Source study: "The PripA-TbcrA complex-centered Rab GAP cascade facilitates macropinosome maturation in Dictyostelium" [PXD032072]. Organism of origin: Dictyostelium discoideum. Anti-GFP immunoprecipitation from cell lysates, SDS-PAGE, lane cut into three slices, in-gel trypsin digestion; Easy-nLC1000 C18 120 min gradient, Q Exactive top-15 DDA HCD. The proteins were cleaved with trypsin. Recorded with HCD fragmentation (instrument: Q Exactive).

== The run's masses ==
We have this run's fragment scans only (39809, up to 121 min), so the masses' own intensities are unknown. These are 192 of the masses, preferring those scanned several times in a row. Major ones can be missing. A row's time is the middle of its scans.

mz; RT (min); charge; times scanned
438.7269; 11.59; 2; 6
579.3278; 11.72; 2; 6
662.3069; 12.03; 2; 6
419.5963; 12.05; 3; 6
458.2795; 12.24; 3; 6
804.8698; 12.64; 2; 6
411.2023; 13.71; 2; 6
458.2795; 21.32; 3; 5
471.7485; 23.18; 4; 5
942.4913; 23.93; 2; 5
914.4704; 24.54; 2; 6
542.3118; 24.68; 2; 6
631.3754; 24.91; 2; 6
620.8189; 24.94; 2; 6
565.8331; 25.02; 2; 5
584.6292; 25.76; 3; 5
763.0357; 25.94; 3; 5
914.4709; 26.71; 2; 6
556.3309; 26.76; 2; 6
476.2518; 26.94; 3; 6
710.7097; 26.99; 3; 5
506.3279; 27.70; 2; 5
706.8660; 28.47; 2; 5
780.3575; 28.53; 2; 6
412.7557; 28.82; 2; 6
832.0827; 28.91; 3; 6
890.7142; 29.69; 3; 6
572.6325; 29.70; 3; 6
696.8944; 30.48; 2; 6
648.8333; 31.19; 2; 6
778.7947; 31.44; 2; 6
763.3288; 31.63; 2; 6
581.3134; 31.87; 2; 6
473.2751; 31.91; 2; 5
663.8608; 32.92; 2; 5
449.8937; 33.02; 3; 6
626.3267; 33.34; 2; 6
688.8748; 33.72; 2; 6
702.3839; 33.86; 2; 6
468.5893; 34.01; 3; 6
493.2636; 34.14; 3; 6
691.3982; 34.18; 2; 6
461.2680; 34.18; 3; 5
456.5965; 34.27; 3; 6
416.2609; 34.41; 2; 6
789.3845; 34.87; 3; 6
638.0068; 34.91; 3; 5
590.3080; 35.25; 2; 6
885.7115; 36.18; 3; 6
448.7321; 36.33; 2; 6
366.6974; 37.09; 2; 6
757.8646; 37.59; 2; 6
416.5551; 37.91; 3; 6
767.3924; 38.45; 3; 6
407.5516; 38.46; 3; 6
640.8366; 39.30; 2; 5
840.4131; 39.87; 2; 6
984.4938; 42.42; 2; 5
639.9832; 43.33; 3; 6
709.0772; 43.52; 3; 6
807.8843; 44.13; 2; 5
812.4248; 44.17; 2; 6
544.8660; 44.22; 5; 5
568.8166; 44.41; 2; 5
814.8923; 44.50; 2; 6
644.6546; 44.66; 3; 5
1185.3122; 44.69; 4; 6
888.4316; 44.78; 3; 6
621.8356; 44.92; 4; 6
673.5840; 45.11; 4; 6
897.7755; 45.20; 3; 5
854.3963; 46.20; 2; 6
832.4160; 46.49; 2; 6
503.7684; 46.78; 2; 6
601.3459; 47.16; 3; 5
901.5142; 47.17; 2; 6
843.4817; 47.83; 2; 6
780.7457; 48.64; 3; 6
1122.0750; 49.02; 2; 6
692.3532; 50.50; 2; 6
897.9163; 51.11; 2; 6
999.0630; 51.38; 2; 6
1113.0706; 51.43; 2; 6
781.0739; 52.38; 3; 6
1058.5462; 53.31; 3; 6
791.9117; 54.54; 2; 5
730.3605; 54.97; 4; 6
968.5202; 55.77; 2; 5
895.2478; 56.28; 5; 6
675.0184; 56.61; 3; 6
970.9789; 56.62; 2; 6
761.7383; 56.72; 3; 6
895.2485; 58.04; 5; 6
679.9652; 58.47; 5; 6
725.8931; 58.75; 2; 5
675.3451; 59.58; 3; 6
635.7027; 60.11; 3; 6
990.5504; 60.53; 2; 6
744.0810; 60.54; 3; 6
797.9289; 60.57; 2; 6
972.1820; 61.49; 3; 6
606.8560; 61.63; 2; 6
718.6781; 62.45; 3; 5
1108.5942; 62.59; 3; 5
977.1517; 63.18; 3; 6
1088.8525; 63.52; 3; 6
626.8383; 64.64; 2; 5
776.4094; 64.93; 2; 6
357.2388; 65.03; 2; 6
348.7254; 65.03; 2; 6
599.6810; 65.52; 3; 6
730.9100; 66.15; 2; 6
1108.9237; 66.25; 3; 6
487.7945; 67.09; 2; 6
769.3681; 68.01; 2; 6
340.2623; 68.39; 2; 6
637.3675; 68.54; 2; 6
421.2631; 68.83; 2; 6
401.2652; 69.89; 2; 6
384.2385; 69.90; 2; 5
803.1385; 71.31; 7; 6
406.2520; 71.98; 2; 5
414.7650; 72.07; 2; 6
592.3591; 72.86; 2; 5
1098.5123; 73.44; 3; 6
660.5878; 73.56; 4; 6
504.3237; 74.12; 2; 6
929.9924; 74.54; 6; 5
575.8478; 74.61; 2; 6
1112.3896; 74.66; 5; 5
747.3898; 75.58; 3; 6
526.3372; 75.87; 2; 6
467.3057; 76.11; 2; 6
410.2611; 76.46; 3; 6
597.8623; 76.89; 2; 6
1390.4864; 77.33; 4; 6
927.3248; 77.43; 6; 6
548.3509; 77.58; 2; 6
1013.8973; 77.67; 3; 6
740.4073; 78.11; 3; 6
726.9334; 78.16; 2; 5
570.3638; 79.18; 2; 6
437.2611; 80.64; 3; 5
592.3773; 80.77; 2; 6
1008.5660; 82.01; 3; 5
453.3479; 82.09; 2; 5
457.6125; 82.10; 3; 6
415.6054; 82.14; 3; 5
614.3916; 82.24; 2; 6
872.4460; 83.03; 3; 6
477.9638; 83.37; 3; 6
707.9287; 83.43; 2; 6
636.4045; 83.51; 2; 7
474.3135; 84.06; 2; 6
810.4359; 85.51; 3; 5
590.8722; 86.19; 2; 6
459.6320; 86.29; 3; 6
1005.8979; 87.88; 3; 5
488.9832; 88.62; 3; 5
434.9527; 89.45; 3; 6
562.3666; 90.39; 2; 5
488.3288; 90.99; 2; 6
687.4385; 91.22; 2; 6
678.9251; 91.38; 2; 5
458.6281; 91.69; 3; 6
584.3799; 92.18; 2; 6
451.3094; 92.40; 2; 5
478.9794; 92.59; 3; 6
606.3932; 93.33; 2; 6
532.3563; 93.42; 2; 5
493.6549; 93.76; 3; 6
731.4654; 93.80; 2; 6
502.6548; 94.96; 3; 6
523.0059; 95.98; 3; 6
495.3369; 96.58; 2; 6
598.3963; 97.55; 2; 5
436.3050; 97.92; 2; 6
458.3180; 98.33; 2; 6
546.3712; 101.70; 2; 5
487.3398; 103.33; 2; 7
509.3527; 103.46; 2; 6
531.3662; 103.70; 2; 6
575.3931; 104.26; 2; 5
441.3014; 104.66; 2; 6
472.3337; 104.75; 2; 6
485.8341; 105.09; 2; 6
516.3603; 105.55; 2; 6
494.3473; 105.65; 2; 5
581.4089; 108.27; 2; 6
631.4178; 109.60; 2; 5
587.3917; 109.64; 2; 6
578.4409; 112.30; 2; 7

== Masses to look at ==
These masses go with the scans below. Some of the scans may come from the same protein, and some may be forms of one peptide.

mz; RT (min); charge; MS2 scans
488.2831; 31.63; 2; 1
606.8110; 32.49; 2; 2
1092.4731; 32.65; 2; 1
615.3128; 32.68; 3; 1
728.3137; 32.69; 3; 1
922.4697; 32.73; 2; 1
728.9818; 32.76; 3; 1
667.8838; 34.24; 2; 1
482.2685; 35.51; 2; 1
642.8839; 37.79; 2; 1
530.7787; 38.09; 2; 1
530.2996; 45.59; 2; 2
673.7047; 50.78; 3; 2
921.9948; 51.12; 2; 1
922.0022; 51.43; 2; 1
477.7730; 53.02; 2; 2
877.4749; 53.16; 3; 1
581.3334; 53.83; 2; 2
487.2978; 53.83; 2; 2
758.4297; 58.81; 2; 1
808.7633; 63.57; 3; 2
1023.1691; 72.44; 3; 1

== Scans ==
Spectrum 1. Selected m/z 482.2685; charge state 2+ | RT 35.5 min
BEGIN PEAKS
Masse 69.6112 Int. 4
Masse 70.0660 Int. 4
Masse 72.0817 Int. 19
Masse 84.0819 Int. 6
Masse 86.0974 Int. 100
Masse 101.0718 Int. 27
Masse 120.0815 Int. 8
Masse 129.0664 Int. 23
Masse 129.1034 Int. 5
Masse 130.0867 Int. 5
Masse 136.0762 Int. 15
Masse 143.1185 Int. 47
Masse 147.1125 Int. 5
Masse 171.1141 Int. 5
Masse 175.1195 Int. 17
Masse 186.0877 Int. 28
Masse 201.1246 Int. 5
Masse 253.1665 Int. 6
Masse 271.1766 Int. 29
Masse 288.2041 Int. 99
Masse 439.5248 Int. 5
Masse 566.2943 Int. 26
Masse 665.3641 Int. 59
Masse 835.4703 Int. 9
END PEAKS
Proposed sequence: GAGIVYDIR - 99%
Labelled peaks: 175.12 y1; 288.20 y2; 566.29 y4; 665.36 y5; 835.47 y7; 129.07 b2; 186.09 b3; 271.18 y2-NH3; 101.07 a2; 143.12 int GI-CO; 171.11 int GI; 72.08 V immonium; 86.10 L/I immonium; 136.08 Y immonium

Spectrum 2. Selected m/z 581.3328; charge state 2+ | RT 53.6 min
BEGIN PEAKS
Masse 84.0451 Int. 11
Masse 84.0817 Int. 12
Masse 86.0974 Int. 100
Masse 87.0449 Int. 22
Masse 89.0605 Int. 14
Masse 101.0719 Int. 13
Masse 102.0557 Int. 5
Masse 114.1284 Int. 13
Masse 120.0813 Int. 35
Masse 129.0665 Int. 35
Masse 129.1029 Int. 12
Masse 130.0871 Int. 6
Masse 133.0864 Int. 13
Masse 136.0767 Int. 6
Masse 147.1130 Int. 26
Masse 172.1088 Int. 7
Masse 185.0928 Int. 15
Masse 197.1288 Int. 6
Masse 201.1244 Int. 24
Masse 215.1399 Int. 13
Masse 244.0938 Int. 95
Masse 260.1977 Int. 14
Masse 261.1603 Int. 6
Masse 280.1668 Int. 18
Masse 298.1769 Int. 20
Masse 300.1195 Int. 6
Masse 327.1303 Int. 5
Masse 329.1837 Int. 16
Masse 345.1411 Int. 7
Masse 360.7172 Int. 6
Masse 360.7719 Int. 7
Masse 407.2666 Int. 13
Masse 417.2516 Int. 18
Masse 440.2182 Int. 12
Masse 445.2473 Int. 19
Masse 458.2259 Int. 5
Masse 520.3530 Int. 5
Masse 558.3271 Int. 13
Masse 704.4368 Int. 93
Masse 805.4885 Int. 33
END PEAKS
Proposed sequence: AGDLTPSLFLK - 99%
Labelled peaks: 147.11 y1; 260.20 y2; 407.27 y3; 520.35 y4; 704.44 y6; 805.49 y7; 129.07 b2; 244.09 b3; 458.23 b5; 129.10 y1-H2O; 130.09 y1-NH3; 440.22 b5-H2O; 101.07 a2; 185.09 int PS; 197.13 int LT-H2O; 201.12 int SL; 215.14 int LT; 261.16 int LF; 280.17 int PSL-H2O; 298.18 int PSL; 445.25 int PSLF; 558.33 int PSLFL; 84.08 K-NH3 immonium; 86.10 L/I immonium; 120.08 F immonium

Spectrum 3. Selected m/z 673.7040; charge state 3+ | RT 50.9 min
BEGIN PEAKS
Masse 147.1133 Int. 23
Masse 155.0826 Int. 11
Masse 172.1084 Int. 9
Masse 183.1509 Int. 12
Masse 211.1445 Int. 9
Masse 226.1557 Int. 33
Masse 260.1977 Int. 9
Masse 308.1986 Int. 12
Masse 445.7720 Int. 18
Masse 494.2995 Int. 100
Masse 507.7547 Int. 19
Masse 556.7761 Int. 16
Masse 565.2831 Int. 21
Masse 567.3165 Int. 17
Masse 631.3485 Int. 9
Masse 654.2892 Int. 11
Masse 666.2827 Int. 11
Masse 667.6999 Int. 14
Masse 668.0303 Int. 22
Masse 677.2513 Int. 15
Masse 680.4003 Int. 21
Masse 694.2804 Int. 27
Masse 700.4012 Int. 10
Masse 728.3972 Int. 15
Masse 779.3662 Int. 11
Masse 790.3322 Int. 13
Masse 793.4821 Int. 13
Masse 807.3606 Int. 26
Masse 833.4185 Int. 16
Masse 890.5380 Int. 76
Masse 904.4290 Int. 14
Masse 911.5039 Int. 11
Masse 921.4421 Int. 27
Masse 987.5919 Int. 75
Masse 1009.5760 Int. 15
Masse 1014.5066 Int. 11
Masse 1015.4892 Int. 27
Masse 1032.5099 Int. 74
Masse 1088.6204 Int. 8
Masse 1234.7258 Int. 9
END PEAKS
Proposed sequence: not identified

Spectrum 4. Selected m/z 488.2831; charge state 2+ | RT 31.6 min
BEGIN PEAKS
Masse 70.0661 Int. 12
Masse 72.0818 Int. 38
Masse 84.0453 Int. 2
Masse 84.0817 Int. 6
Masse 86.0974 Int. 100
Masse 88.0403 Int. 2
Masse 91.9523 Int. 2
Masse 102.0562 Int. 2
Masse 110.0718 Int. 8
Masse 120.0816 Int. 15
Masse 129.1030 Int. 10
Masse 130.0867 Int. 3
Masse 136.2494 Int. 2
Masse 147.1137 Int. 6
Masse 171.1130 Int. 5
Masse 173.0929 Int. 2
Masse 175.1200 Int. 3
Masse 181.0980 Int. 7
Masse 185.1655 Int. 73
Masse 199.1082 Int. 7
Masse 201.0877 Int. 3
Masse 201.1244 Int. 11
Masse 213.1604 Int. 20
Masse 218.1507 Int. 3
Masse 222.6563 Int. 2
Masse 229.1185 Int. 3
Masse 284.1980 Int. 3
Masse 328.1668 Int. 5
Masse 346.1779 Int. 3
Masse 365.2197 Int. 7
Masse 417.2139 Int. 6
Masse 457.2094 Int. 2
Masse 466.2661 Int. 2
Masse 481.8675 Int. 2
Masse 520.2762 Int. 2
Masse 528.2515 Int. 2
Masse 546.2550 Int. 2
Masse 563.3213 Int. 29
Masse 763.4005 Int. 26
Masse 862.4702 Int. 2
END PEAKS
Proposed sequence: LVAEPTFAK - 99%
Labelled peaks: 147.11 y1; 218.15 y2; 365.22 y3; 466.27 y4; 563.32 y5; 763.40 y7; 862.47 y8; 213.16 b2; 284.20 b3; 129.10 y1-H2O; 130.09 y1-NH3; 201.12 y2-NH3; 185.17 a2; 171.11 int VA; 173.09 int AE-CO; 181.10 int PT-H2O; 199.11 int PT; 201.09 int AE; 328.17 int PTF-H2O; 346.18 int PTF; 417.21 int PTFA; 70.07 P immonium; 72.08 V immonium; 84.05 E-H2O immonium; 84.08 K-NH3 immonium; 86.10 L/I immonium; 102.06 E immonium; 120.08 F immonium

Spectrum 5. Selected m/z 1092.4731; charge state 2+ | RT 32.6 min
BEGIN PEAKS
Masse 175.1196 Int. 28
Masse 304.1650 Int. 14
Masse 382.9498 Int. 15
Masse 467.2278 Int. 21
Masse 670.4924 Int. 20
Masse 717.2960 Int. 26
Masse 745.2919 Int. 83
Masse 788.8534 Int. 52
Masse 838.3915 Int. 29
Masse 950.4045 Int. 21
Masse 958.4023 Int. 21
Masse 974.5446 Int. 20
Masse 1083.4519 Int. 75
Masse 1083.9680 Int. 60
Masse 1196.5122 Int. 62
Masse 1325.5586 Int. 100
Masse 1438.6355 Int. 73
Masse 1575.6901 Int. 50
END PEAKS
Proposed sequence: SYQDNHIENEDEEIYER at M+1 - 99%
Labelled peaks: 175.12 y1; 304.17 y2; 467.23 y3; 838.39 y6; 1196.51 y9; 1325.56 y10; 1438.64 y11; 1575.69 y12; 745.29 b6; 958.40 y15-NH3++; 717.30 a6; 1083.45 precursor-NH3++

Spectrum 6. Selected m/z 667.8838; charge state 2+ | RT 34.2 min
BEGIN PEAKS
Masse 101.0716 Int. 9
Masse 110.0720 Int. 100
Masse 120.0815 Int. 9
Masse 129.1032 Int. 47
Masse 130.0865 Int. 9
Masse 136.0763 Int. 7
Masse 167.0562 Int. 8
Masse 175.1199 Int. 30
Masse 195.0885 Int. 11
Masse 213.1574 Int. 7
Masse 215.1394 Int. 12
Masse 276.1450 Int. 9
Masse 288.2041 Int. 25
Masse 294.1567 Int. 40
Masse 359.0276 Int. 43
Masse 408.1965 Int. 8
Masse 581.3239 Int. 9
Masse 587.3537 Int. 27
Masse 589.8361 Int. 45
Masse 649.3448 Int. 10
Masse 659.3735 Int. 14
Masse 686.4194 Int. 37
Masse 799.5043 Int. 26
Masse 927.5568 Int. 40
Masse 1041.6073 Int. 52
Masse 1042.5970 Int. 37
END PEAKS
Proposed sequence: VGHNQLVGEIIR - 99%
Labelled peaks: 175.12 y1; 288.20 y2; 587.35 y5; 686.42 y6; 799.50 y7; 927.56 y8; 1041.61 y9; 589.84 y10++; 294.16 b3; 408.20 b4; 649.34 b6; 581.32 y10-NH3++; 276.15 b3-H2O; 129.10 a2; 659.37 precursor-NH3++; 195.09 int GH; 101.07 Q immonium; 110.07 H immonium

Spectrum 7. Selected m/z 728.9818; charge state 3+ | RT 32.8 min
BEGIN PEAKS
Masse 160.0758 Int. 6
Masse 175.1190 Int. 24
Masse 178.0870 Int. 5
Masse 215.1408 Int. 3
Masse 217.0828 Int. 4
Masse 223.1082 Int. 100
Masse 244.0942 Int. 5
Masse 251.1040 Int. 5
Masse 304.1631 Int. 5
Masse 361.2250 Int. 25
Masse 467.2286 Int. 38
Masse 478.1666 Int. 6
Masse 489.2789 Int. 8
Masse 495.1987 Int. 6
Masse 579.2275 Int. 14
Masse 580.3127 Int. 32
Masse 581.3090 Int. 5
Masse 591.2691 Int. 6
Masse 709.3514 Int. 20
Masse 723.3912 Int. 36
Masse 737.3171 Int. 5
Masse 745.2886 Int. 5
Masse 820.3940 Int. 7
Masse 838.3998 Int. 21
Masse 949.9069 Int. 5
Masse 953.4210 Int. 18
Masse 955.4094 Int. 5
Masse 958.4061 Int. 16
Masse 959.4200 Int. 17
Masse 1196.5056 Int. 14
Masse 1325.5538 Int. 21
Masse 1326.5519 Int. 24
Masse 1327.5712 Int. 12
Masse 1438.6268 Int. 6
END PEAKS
Proposed sequence: SYQDNHIENEDEEIYER at M+2 - 95%
Labelled peaks: 175.12 y1; 304.16 y2; 467.23 y3; 580.31 y4; 709.35 y5; 838.40 y6; 953.42 y7; 1196.51 y9; 1325.55 y10; 1438.63 y11; 251.10 b2; 745.29 b6; 820.39 y6-H2O; 958.41 y15-NH3++; 223.11 a2; 244.09 int QD; 495.20 int QDNH; 1326.55 y10 isotope

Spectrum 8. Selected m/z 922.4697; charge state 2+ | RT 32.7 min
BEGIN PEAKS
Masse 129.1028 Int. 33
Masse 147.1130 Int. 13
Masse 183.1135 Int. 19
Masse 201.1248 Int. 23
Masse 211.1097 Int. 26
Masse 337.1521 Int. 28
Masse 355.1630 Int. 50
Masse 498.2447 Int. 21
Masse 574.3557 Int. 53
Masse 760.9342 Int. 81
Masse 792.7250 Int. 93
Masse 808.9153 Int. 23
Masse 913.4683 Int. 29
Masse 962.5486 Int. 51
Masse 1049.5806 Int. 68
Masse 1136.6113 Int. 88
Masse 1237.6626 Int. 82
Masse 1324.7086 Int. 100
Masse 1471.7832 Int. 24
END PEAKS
Proposed sequence: EVGSFSTSSSTTVGELKK - 90%
Labelled peaks: 147.11 y1; 574.36 y5; 962.55 y9; 1049.58 y10; 1136.61 y11; 1237.66 y12; 1324.71 y13; 1471.78 y14; 129.10 y1-H2O; 211.11 b2-H2O; 355.16 b4-H2O; 201.12 a2; 913.47 precursor-H2O++

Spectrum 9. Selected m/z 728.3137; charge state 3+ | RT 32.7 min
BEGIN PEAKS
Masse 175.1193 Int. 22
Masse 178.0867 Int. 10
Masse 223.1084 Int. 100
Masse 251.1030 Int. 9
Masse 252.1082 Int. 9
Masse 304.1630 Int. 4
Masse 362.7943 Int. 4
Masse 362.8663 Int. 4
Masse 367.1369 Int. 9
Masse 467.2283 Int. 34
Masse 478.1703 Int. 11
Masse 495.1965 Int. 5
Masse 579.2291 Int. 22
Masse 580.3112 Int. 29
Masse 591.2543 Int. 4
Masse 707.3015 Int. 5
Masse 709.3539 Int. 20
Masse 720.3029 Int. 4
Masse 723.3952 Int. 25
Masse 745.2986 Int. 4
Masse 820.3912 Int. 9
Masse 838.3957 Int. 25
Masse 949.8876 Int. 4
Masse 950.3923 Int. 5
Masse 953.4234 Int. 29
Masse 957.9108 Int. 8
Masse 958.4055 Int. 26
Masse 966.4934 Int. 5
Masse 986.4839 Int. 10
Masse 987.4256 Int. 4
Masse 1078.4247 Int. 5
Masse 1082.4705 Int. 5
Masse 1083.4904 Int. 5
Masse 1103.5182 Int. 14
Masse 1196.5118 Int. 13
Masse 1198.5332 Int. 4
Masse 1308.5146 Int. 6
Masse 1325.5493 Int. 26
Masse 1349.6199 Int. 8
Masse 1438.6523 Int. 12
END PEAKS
Proposed sequence: SYQDNHIENEDEEIYER - 99%
Labelled peaks: 175.12 y1; 304.16 y2; 467.23 y3; 580.31 y4; 709.35 y5; 838.40 y6; 953.42 y7; 1082.47 y8; 1196.51 y9; 1325.55 y10; 1438.65 y11; 251.10 b2; 745.30 b6; 987.43 b8; 820.39 y6-H2O; 1308.51 y10-NH3; 957.91 y15-H2O++; 958.41 y15-NH3++; 223.11 a2; 252.11 int NH; 367.14 int DNH; 495.20 int QDNH

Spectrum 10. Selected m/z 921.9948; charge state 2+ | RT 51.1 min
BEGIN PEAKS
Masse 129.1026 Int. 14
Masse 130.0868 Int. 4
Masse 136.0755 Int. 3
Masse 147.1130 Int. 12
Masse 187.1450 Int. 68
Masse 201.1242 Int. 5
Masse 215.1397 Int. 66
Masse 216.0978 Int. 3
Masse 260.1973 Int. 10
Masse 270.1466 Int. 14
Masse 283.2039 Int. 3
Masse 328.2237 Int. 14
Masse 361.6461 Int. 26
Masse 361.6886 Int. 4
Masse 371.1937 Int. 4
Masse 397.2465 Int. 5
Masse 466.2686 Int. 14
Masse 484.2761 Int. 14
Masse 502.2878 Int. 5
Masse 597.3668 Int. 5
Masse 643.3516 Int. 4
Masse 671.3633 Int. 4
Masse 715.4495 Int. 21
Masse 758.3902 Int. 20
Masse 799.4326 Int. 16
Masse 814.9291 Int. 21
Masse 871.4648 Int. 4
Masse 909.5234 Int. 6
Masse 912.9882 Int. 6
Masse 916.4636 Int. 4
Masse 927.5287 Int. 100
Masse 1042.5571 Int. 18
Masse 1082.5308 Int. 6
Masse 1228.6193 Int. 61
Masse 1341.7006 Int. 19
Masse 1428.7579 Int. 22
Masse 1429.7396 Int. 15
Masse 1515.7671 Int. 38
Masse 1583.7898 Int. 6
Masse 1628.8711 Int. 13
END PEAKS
Proposed sequence: TLLSSLGEDPDREGLLK - 90%
Labelled peaks: 147.11 y1; 260.20 y2; 715.45 y6; 927.53 y8; 1042.56 y9; 1228.62 y11; 1341.70 y12; 1515.77 y14; 758.39 y14++; 814.93 y15++; 871.46 y16++; 215.14 b2; 328.22 b3; 502.29 b5; 916.46 b9; 1583.79 b15; 129.10 y1-H2O; 130.09 y1-NH3; 909.52 y8-H2O; 397.25 b4-H2O; 484.28 b5-H2O; 597.37 b6-H2O; 187.15 a2; 912.99 precursor-H2O++; 201.12 int LS

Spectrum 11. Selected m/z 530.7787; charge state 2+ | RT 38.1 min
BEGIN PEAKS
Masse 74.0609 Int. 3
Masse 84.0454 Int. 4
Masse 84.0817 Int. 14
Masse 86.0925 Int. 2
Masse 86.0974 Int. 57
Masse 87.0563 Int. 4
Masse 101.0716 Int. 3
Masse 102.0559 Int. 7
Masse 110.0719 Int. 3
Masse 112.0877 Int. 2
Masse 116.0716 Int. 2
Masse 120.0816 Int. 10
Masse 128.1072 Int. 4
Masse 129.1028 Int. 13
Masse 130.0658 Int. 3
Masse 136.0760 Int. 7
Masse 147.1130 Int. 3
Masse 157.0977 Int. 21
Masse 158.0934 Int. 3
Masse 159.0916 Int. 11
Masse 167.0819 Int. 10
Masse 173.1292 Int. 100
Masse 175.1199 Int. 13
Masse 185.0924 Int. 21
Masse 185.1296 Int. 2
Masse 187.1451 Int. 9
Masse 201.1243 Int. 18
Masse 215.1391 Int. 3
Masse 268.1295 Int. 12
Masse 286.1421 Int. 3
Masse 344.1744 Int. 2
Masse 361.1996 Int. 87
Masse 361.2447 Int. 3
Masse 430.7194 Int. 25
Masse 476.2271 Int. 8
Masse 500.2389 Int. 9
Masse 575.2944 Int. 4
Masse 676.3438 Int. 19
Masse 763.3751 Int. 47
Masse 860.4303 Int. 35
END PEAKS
Proposed sequence: SIPSTVDWR - 99%
Labelled peaks: 175.12 y1; 361.20 y2; 476.23 y3; 575.29 y4; 676.34 y5; 763.38 y6; 860.43 y7; 430.72 y7++; 201.12 b2; 158.09 y1-NH3; 344.17 y2-NH3; 173.13 a2; 157.10 int PS-CO; 167.08 int PS-H2O; 185.09 int PS; 268.13 int PST-H2O; 286.14 int PST; 500.24 int PSTVD; 74.06 T immonium; 86.10 L/I immonium; 112.09 R-NH3 immonium; 159.09 W immonium

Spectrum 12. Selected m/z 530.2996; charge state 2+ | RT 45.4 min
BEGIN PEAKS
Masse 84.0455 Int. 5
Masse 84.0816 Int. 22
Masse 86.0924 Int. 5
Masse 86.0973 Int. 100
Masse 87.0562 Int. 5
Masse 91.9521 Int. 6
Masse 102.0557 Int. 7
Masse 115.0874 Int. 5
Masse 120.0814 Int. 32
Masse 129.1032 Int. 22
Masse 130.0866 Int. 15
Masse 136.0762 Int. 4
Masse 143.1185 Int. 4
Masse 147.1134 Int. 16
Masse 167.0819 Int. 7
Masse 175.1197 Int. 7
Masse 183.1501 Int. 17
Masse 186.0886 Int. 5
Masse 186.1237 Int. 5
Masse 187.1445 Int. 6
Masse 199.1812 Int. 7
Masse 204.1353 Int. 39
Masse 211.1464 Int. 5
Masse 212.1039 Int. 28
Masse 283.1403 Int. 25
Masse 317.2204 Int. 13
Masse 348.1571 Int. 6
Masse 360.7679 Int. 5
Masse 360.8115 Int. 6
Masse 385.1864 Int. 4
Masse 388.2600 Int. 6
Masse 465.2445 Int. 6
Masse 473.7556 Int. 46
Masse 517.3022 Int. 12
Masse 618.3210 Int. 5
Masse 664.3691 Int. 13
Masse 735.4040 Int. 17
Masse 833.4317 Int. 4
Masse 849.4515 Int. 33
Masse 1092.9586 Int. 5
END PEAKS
Proposed sequence: LPNAFEALGK - 99%
Labelled peaks: 147.11 y1; 204.14 y2; 317.22 y3; 388.26 y4; 517.30 y5; 664.37 y6; 735.40 y7; 849.45 y8; 473.76 y9++; 211.15 b2; 129.10 y1-H2O; 130.09 y1-NH3; 186.12 y2-H2O; 465.24 y9-NH3++; 183.15 a2; 186.09 int NA; 212.10 int PN; 283.14 int PNA; 348.16 int AFE; 84.05 E-H2O immonium; 84.08 K-NH3 immonium; 86.10 L/I immonium; 87.06 N immonium; 102.06 E immonium; 120.08 F immonium

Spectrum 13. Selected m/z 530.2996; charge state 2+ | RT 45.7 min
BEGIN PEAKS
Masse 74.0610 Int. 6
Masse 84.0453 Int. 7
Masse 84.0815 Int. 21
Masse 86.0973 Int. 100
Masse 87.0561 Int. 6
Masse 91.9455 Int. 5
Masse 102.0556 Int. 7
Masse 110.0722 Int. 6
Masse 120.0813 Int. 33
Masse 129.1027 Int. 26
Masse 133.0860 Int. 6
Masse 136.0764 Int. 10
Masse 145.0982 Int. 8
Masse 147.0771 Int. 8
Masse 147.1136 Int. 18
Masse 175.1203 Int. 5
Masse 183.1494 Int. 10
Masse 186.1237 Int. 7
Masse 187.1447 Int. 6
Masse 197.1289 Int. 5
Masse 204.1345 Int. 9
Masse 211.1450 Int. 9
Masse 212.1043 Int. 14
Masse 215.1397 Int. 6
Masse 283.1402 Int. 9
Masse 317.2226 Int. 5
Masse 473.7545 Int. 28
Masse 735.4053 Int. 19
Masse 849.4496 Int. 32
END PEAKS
Same precursor as scan 12 and at about the same time. The peaks in common include scan 12's b2, y1, y2, y3, y7, y8 and y9++.
Proposed sequence: LPNAFEALGK - 99%
Labelled peaks: 147.11 y1; 204.13 y2; 317.22 y3; 735.41 y7; 849.45 y8; 473.75 y9++; 211.15 b2; 129.10 y1-H2O; 186.12 y2-H2O; 183.15 a2; 212.10 int PN; 283.14 int PNA; 84.05 E-H2O immonium; 84.08 K-NH3 immonium; 86.10 L/I immonium; 87.06 N immonium; 102.06 E immonium; 120.08 F immonium

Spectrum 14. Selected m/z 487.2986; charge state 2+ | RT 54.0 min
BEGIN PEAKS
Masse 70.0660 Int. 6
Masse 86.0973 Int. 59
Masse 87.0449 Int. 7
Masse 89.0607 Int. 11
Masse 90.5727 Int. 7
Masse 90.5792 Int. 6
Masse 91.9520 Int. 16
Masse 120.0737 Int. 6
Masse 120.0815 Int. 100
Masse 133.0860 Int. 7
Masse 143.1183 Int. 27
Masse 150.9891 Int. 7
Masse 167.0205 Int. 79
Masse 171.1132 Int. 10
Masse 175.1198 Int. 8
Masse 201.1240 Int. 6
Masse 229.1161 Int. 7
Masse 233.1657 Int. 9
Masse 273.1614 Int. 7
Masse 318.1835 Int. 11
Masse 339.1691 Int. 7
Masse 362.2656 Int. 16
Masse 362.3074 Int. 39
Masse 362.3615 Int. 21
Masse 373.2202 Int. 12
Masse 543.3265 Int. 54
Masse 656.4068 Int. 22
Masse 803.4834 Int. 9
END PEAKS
Proposed sequence: GLFLGLPTR - 99%
Labelled peaks: 175.12 y1; 373.22 y3; 543.33 y5; 656.41 y6; 803.48 y7; 171.11 b2; 318.18 b3; 143.12 a2; 70.07 P immonium; 86.10 L/I immonium; 120.08 F immonium

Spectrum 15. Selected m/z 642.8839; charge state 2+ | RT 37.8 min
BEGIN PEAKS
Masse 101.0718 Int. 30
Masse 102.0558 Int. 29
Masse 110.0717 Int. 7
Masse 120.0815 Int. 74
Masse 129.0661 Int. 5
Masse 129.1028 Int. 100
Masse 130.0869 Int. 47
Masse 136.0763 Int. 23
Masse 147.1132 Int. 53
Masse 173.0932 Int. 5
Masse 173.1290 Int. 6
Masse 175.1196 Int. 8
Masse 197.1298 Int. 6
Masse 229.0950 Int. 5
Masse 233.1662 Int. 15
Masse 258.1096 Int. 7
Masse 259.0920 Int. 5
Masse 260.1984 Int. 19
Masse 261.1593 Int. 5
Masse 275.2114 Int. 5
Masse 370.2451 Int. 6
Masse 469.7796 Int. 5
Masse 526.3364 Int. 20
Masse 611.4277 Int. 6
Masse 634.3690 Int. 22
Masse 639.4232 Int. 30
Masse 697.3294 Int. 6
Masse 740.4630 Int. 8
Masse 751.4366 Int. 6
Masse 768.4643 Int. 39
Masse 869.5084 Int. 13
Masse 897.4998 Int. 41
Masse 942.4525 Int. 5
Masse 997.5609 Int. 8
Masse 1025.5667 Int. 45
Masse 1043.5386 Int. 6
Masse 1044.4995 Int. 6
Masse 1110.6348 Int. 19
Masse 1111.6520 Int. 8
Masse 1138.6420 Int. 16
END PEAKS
Proposed sequence: QLRKEIEQLK - 50%
Labelled peaks: 147.11 y1; 260.20 y2; 526.34 b4; 768.46 b6; 897.50 b7; 1025.57 b8; 1138.64 b9; 130.09 y1-NH3; 869.51 y7-H2O; 751.44 b6-NH3; 101.07 a1; 370.25 a3; 634.37 precursor-NH3++

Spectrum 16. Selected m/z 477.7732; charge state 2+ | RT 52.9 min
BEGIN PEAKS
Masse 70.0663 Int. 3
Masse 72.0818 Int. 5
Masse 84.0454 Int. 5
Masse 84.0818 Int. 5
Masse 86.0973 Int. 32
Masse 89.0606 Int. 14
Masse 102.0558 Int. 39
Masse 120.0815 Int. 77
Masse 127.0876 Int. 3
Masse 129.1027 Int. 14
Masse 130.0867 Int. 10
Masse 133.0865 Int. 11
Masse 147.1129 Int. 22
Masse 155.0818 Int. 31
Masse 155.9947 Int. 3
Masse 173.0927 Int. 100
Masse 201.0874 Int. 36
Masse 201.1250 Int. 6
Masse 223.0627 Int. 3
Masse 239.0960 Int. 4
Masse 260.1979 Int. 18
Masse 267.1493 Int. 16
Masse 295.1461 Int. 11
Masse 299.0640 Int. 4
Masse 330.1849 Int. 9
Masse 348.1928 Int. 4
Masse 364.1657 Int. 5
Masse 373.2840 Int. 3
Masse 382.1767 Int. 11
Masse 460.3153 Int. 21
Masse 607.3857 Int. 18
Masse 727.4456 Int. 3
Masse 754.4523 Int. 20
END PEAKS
Proposed sequence: AEFFSLIK - 99%
Labelled peaks: 147.11 y1; 260.20 y2; 373.28 y3; 460.32 y4; 607.39 y5; 754.45 y6; 201.09 b2; 129.10 y1-H2O; 130.09 y1-NH3; 173.09 a2; 201.13 int SL; 267.15 int FF-CO; 295.15 int FF; 330.18 int FSL-H2O; 348.19 int FSL; 364.17 int FFS-H2O; 382.18 int FFS; 84.05 E-H2O immonium; 84.08 K-NH3 immonium; 86.10 L/I immonium; 102.06 E immonium; 120.08 F immonium

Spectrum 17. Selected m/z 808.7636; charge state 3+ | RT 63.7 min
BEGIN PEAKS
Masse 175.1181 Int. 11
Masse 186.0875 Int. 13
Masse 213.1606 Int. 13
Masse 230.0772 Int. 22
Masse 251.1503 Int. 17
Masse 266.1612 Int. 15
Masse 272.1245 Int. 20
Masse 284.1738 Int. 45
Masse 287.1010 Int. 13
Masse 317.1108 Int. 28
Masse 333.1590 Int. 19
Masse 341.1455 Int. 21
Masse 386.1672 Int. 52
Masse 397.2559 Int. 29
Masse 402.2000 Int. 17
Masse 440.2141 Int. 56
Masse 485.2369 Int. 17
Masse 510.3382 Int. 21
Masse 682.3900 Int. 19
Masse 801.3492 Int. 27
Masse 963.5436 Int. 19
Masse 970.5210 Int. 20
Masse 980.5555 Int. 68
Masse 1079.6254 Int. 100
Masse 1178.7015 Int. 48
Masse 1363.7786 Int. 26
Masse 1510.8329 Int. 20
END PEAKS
Proposed sequence: VGDNVSGGDIFGQVVENNLIIHK - 99%
Labelled peaks: 284.17 y2; 397.26 y3; 510.34 y4; 980.56 y8; 1079.63 y9; 1178.70 y10; 1363.78 y12; 682.39 y12++; 1510.83 y13; 970.52 y18++; 272.12 b3; 386.17 b4; 485.24 b5; 801.35 b9; 266.16 y2-H2O; 963.54 y8-NH3; 186.09 int GQ; 230.08 int DN; 251.15 int IH; 287.10 int GDN; 317.11 int SGGD; 333.16 int FGQ

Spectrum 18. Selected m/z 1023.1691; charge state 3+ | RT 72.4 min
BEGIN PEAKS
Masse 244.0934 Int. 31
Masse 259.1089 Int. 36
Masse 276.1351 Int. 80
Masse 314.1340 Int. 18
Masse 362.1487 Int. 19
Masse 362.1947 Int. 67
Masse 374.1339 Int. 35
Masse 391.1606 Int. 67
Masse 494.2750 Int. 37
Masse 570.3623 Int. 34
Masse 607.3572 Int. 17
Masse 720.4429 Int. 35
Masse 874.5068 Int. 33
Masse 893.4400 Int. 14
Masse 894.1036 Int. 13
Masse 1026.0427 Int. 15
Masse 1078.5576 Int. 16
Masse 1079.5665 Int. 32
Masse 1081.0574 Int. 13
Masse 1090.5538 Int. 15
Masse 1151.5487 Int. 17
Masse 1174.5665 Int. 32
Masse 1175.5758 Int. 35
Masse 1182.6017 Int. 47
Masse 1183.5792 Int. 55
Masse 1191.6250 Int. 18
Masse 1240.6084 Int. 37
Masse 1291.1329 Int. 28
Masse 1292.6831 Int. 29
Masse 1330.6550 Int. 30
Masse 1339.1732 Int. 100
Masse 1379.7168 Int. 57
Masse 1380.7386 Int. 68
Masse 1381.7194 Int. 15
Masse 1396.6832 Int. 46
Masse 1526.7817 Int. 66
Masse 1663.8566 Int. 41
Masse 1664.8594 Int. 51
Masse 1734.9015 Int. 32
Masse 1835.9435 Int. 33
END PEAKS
Proposed sequence: FQDPTDGEQTLTAHFSTLNEDIITAFR - 99%
Labelled peaks: 494.28 y4; 607.36 y5; 720.44 y6; 1078.56 y9; 1191.63 y10; 1292.68 y11; 1379.72 y12; 1526.78 y13; 1663.86 y14; 1734.90 y15; 1835.94 y16; 1182.60 y21++; 1339.17 y24++; 1396.68 y25++; 276.14 b2; 391.16 b3; 1081.06 y19-NH3++; 1330.66 y24-NH3++; 259.11 b2-NH3; 374.13 b3-NH3; 244.09 int QD; 314.13 int DPT; 1664.86 y14 isotope

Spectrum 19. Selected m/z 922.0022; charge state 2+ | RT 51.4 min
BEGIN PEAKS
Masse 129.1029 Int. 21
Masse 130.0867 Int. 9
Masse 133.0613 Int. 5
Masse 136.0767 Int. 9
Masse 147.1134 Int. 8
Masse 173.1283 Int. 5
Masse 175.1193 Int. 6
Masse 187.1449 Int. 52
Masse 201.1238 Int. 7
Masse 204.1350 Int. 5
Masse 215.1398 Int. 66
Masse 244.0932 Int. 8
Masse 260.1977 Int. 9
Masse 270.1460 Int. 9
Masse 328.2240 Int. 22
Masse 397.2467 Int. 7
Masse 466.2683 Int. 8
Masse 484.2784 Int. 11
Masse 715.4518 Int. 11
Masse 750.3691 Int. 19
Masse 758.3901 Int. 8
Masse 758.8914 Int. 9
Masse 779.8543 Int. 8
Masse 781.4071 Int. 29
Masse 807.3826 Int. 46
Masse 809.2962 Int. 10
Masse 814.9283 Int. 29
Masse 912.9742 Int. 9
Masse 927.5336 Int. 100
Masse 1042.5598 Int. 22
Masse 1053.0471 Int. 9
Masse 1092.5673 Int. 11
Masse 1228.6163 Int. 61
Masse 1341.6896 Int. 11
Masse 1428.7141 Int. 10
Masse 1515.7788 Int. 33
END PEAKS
Same precursor as scan 10 and at about the same time. Shared peaks include that scan's y6, y8, y9, y11, y12, y14, y14++ and y15++.
Proposed sequence: TLLSSLGEDPDREGLLK - 99%
Labelled peaks: 147.11 y1; 260.20 y2; 715.45 y6; 927.53 y8; 1042.56 y9; 1228.62 y11; 1341.69 y12; 1428.71 y13; 1515.78 y14; 758.39 y14++; 814.93 y15++; 215.14 b2; 328.22 b3; 129.10 y1-H2O; 130.09 y1-NH3; 397.25 b4-H2O; 484.28 b5-H2O; 187.14 a2; 912.97 precursor-H2O++; 173.13 int LS-CO; 201.12 int LS; 758.89 y14++ isotope

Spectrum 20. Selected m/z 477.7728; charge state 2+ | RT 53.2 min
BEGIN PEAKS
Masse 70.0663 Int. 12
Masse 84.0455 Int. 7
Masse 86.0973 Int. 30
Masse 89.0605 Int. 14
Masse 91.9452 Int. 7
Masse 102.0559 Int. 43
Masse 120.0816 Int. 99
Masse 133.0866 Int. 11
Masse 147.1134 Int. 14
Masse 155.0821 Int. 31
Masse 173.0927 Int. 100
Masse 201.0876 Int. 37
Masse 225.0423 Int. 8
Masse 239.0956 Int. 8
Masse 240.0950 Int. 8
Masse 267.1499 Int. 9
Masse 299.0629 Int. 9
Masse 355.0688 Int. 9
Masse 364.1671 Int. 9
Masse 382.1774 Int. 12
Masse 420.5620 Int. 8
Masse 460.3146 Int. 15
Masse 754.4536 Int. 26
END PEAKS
The same precursor as scan 16 and at about the same time. The peaks in common include that scan's b2, y1, y4 and y6.
Proposed sequence: AEFFSLIK - 90%
Labelled peaks: 147.11 y1; 460.31 y4; 754.45 y6; 201.09 b2; 173.09 a2; 364.17 int FFS-H2O; 382.18 int FFS; 84.05 E-H2O immonium; 86.10 L/I immonium; 102.06 E immonium; 120.08 F immonium

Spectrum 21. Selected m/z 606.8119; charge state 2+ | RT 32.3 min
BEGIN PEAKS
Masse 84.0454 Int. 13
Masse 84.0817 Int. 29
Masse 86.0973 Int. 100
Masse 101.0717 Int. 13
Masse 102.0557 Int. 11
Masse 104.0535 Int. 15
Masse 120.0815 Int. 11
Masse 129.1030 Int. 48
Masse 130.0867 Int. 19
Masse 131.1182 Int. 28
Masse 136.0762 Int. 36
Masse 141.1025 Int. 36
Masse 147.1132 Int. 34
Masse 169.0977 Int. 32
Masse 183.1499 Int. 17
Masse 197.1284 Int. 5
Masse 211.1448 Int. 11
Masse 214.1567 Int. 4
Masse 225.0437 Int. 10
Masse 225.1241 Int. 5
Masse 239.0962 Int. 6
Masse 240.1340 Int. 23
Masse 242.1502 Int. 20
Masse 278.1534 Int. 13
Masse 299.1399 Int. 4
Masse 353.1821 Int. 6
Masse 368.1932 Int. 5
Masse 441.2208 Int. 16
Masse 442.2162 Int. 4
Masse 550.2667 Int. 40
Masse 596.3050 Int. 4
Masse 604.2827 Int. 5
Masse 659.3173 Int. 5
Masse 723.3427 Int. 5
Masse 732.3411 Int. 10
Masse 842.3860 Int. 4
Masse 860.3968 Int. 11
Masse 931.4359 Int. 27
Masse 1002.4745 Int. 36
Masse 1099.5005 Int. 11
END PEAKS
Proposed sequence: LPAAQQYYMK - 99%
Labelled peaks: 147.11 y1; 278.15 y2; 441.22 y3; 604.28 y4; 732.34 y5; 860.40 y6; 931.44 y7; 1002.47 y8; 550.27 y9++; 211.14 b2; 129.10 y1-H2O; 130.09 y1-NH3; 183.15 a2; 141.10 int PA-CO; 169.10 int PA; 240.13 int PAA; 368.19 int PAAQ; 659.32 int PAAQQY; 84.05 Q-NH3 immonium; 84.08 K-NH3 immonium; 86.10 L/I immonium; 101.07 Q immonium; 104.05 M immonium; 136.08 Y immonium

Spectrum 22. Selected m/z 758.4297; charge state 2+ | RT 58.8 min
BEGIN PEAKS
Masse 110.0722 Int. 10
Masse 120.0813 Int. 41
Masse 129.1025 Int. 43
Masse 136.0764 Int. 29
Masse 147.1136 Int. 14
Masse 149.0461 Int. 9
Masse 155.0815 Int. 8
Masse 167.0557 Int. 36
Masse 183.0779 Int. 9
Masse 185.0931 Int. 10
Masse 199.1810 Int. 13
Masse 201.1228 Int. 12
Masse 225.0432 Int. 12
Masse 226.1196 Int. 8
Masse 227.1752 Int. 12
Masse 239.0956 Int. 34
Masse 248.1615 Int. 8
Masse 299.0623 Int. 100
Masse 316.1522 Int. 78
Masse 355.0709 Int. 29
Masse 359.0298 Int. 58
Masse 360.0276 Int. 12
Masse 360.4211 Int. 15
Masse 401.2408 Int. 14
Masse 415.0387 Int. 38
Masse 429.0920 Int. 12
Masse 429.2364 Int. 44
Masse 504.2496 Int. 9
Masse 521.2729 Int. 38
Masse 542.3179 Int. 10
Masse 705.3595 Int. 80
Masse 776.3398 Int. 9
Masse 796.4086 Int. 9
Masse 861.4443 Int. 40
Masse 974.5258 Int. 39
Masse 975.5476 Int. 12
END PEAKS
Proposed sequence: SDILILGVPSPNYK - 98%
Labelled peaks: 147.11 y1; 521.27 y4; 705.36 y6; 861.44 y8; 974.53 y9; 316.15 b3; 429.24 b4; 542.32 b5; 129.10 y1-H2O; 504.25 y4-NH3; 401.24 a4; 136.08 Y immonium

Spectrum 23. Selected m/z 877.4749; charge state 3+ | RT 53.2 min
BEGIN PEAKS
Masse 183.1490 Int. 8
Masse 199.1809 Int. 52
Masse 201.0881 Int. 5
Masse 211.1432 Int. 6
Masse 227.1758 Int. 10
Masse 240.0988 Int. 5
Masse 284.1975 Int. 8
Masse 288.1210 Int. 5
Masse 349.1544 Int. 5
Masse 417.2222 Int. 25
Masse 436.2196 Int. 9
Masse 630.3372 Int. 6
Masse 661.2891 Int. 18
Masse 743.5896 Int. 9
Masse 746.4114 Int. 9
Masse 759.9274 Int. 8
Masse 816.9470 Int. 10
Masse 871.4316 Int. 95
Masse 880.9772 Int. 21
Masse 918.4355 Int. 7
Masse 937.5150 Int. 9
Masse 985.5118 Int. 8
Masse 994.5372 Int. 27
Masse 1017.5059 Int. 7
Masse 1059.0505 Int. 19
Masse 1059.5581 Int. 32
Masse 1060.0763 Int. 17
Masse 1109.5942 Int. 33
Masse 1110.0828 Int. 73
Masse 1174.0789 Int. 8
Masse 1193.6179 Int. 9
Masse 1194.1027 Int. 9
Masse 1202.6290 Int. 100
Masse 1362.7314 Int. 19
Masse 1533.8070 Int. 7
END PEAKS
Proposed sequence: LIGETENLQNRPPALIPIEDNAGR - 99%
Labelled peaks: 417.22 y4; 661.29 y6; 871.43 y8; 436.22 y8++; 1362.73 y13; 759.93 y14++; 816.95 y15++; 880.98 y16++; 937.52 y17++; 994.54 y18++; 1059.05 y19++; 1109.59 y20++; 1202.63 y22++; 227.18 b2; 284.20 b3; 1533.81 b14; 1193.62 y22-H2O++; 1194.10 y22-NH3++; 199.18 a2; 183.15 int IP-CO; 211.14 int IP; 288.12 int GET; 1059.56 y19++ isotope

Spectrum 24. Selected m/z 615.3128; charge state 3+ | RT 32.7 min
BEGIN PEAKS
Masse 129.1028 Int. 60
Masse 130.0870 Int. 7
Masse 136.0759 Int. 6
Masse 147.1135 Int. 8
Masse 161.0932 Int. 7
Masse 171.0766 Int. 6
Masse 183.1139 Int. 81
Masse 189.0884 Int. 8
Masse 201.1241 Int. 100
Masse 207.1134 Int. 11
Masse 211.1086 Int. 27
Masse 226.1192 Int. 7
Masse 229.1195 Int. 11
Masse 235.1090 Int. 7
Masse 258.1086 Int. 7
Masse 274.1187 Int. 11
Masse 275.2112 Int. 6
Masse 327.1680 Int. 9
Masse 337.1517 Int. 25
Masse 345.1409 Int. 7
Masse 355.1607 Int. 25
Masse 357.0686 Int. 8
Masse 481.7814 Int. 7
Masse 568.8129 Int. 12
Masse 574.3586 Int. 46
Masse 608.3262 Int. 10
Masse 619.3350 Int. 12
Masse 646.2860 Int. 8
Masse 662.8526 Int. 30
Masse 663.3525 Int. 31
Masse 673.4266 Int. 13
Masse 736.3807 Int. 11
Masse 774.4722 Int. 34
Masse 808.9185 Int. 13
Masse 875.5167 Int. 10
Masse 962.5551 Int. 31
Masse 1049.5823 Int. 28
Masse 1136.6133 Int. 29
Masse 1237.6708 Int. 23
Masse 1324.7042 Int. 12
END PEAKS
The same neutral mass as scan 8, in a different charge state and at about the same time. Recurring here: scan 8's y1, y5, y9, y10, y11, y12 and y13.
Proposed sequence: EVGSFSTSSSTTVGELKK - 90%
Labelled peaks: 147.11 y1; 275.21 y2; 574.36 y5; 673.43 y6; 774.47 y7; 875.52 y8; 962.56 y9; 481.78 y9++; 1049.58 y10; 1136.61 y11; 568.81 y11++; 1237.67 y12; 619.34 y12++; 1324.70 y13; 662.85 y13++; 736.38 y14++; 229.12 b2; 129.10 y1-H2O; 130.09 y1-NH3; 211.11 b2-H2O; 355.16 b4-H2O; 201.12 a2; 161.09 int ST-CO; 171.08 int ST-H2O; 189.09 int ST; 207.11 int SF-CO; 235.11 int SF; 663.35 y13++ isotope

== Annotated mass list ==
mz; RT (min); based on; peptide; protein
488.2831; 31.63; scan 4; LVAEPTFAK; mcfN
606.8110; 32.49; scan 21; LPAAQQYYMK; cfaD
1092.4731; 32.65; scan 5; SYQDNHIENEDEEIYER at M+1; gchA
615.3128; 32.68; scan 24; EVGSFSTSSSTTVGELKK; gpsn2
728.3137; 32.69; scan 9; SYQDNHIENEDEEIYER; gchA
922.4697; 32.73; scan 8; EVGSFSTSSSTTVGELKK; gpsn2
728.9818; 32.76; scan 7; SYQDNHIENEDEEIYER at M+2; gchA
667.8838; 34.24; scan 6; VGHNQLVGEIIR; vatA
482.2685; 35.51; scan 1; GAGIVYDIR; nad7
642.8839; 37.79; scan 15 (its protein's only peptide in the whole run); QLRKEIEQLK (only a guess); bre1, if the peptide is right (rests on one peptide)
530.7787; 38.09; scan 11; SIPSTVDWR; cfaD
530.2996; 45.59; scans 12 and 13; LPNAFEALGK; gpsn2
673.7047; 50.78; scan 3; no label; -
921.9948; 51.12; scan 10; TLLSSLGEDPDREGLLK; gchA
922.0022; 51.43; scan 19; TLLSSLGEDPDREGLLK; gchA
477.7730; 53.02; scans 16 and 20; AEFFSLIK; gchA
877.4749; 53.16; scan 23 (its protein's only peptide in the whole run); LIGETENLQNRPPALIPIEDNAGR; argE (rests on one peptide)
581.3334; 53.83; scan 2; AGDLTPSLFLK; mcfN
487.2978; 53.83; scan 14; GLFLGLPTR; mcfN
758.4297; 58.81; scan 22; SDILILGVPSPNYK; thfA
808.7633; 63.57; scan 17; VGDNVSGGDIFGQVVENNLIIHK; vatA
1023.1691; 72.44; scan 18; FQDPTDGEQTLTAHFSTLNEDIITAFR; vatA

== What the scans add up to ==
- Scans 2, 4 and 14: 3 peptides of Mitochondrial substrate carrier family protein N (mcfN, Q54BF6). These scans cover residues 2-12, 134-142 and 261-269 of its 298 residues.
- Scans 5, 7, 9, 10, 16, 19 and 20: 3 peptides of GTP cyclohydrolase 1 (gchA, Q94465). These scans cover residues 7-23, 57-73 and 222-229 of its 232 residues.
- Scans 6, 17 and 18: 3 peptides of V-type proton ATPase catalytic subunit A (vatA, P54647). These scans cover residues 46-57, 144-166 and 586-612 of its 618 residues.
- Scans 8, 12, 13 and 24: 2 peptides of Very-long-chain enoyl-CoA reductase (gpsn2, Q55C17). These scans cover residues 14-31 and 55-64 of its 300 residues.
- Scans 11 and 21: 2 peptides of Counting factor associated protein D (cfaD, Q54TR1). These scans cover residues 22-31 and 308-316 of its 531 residues.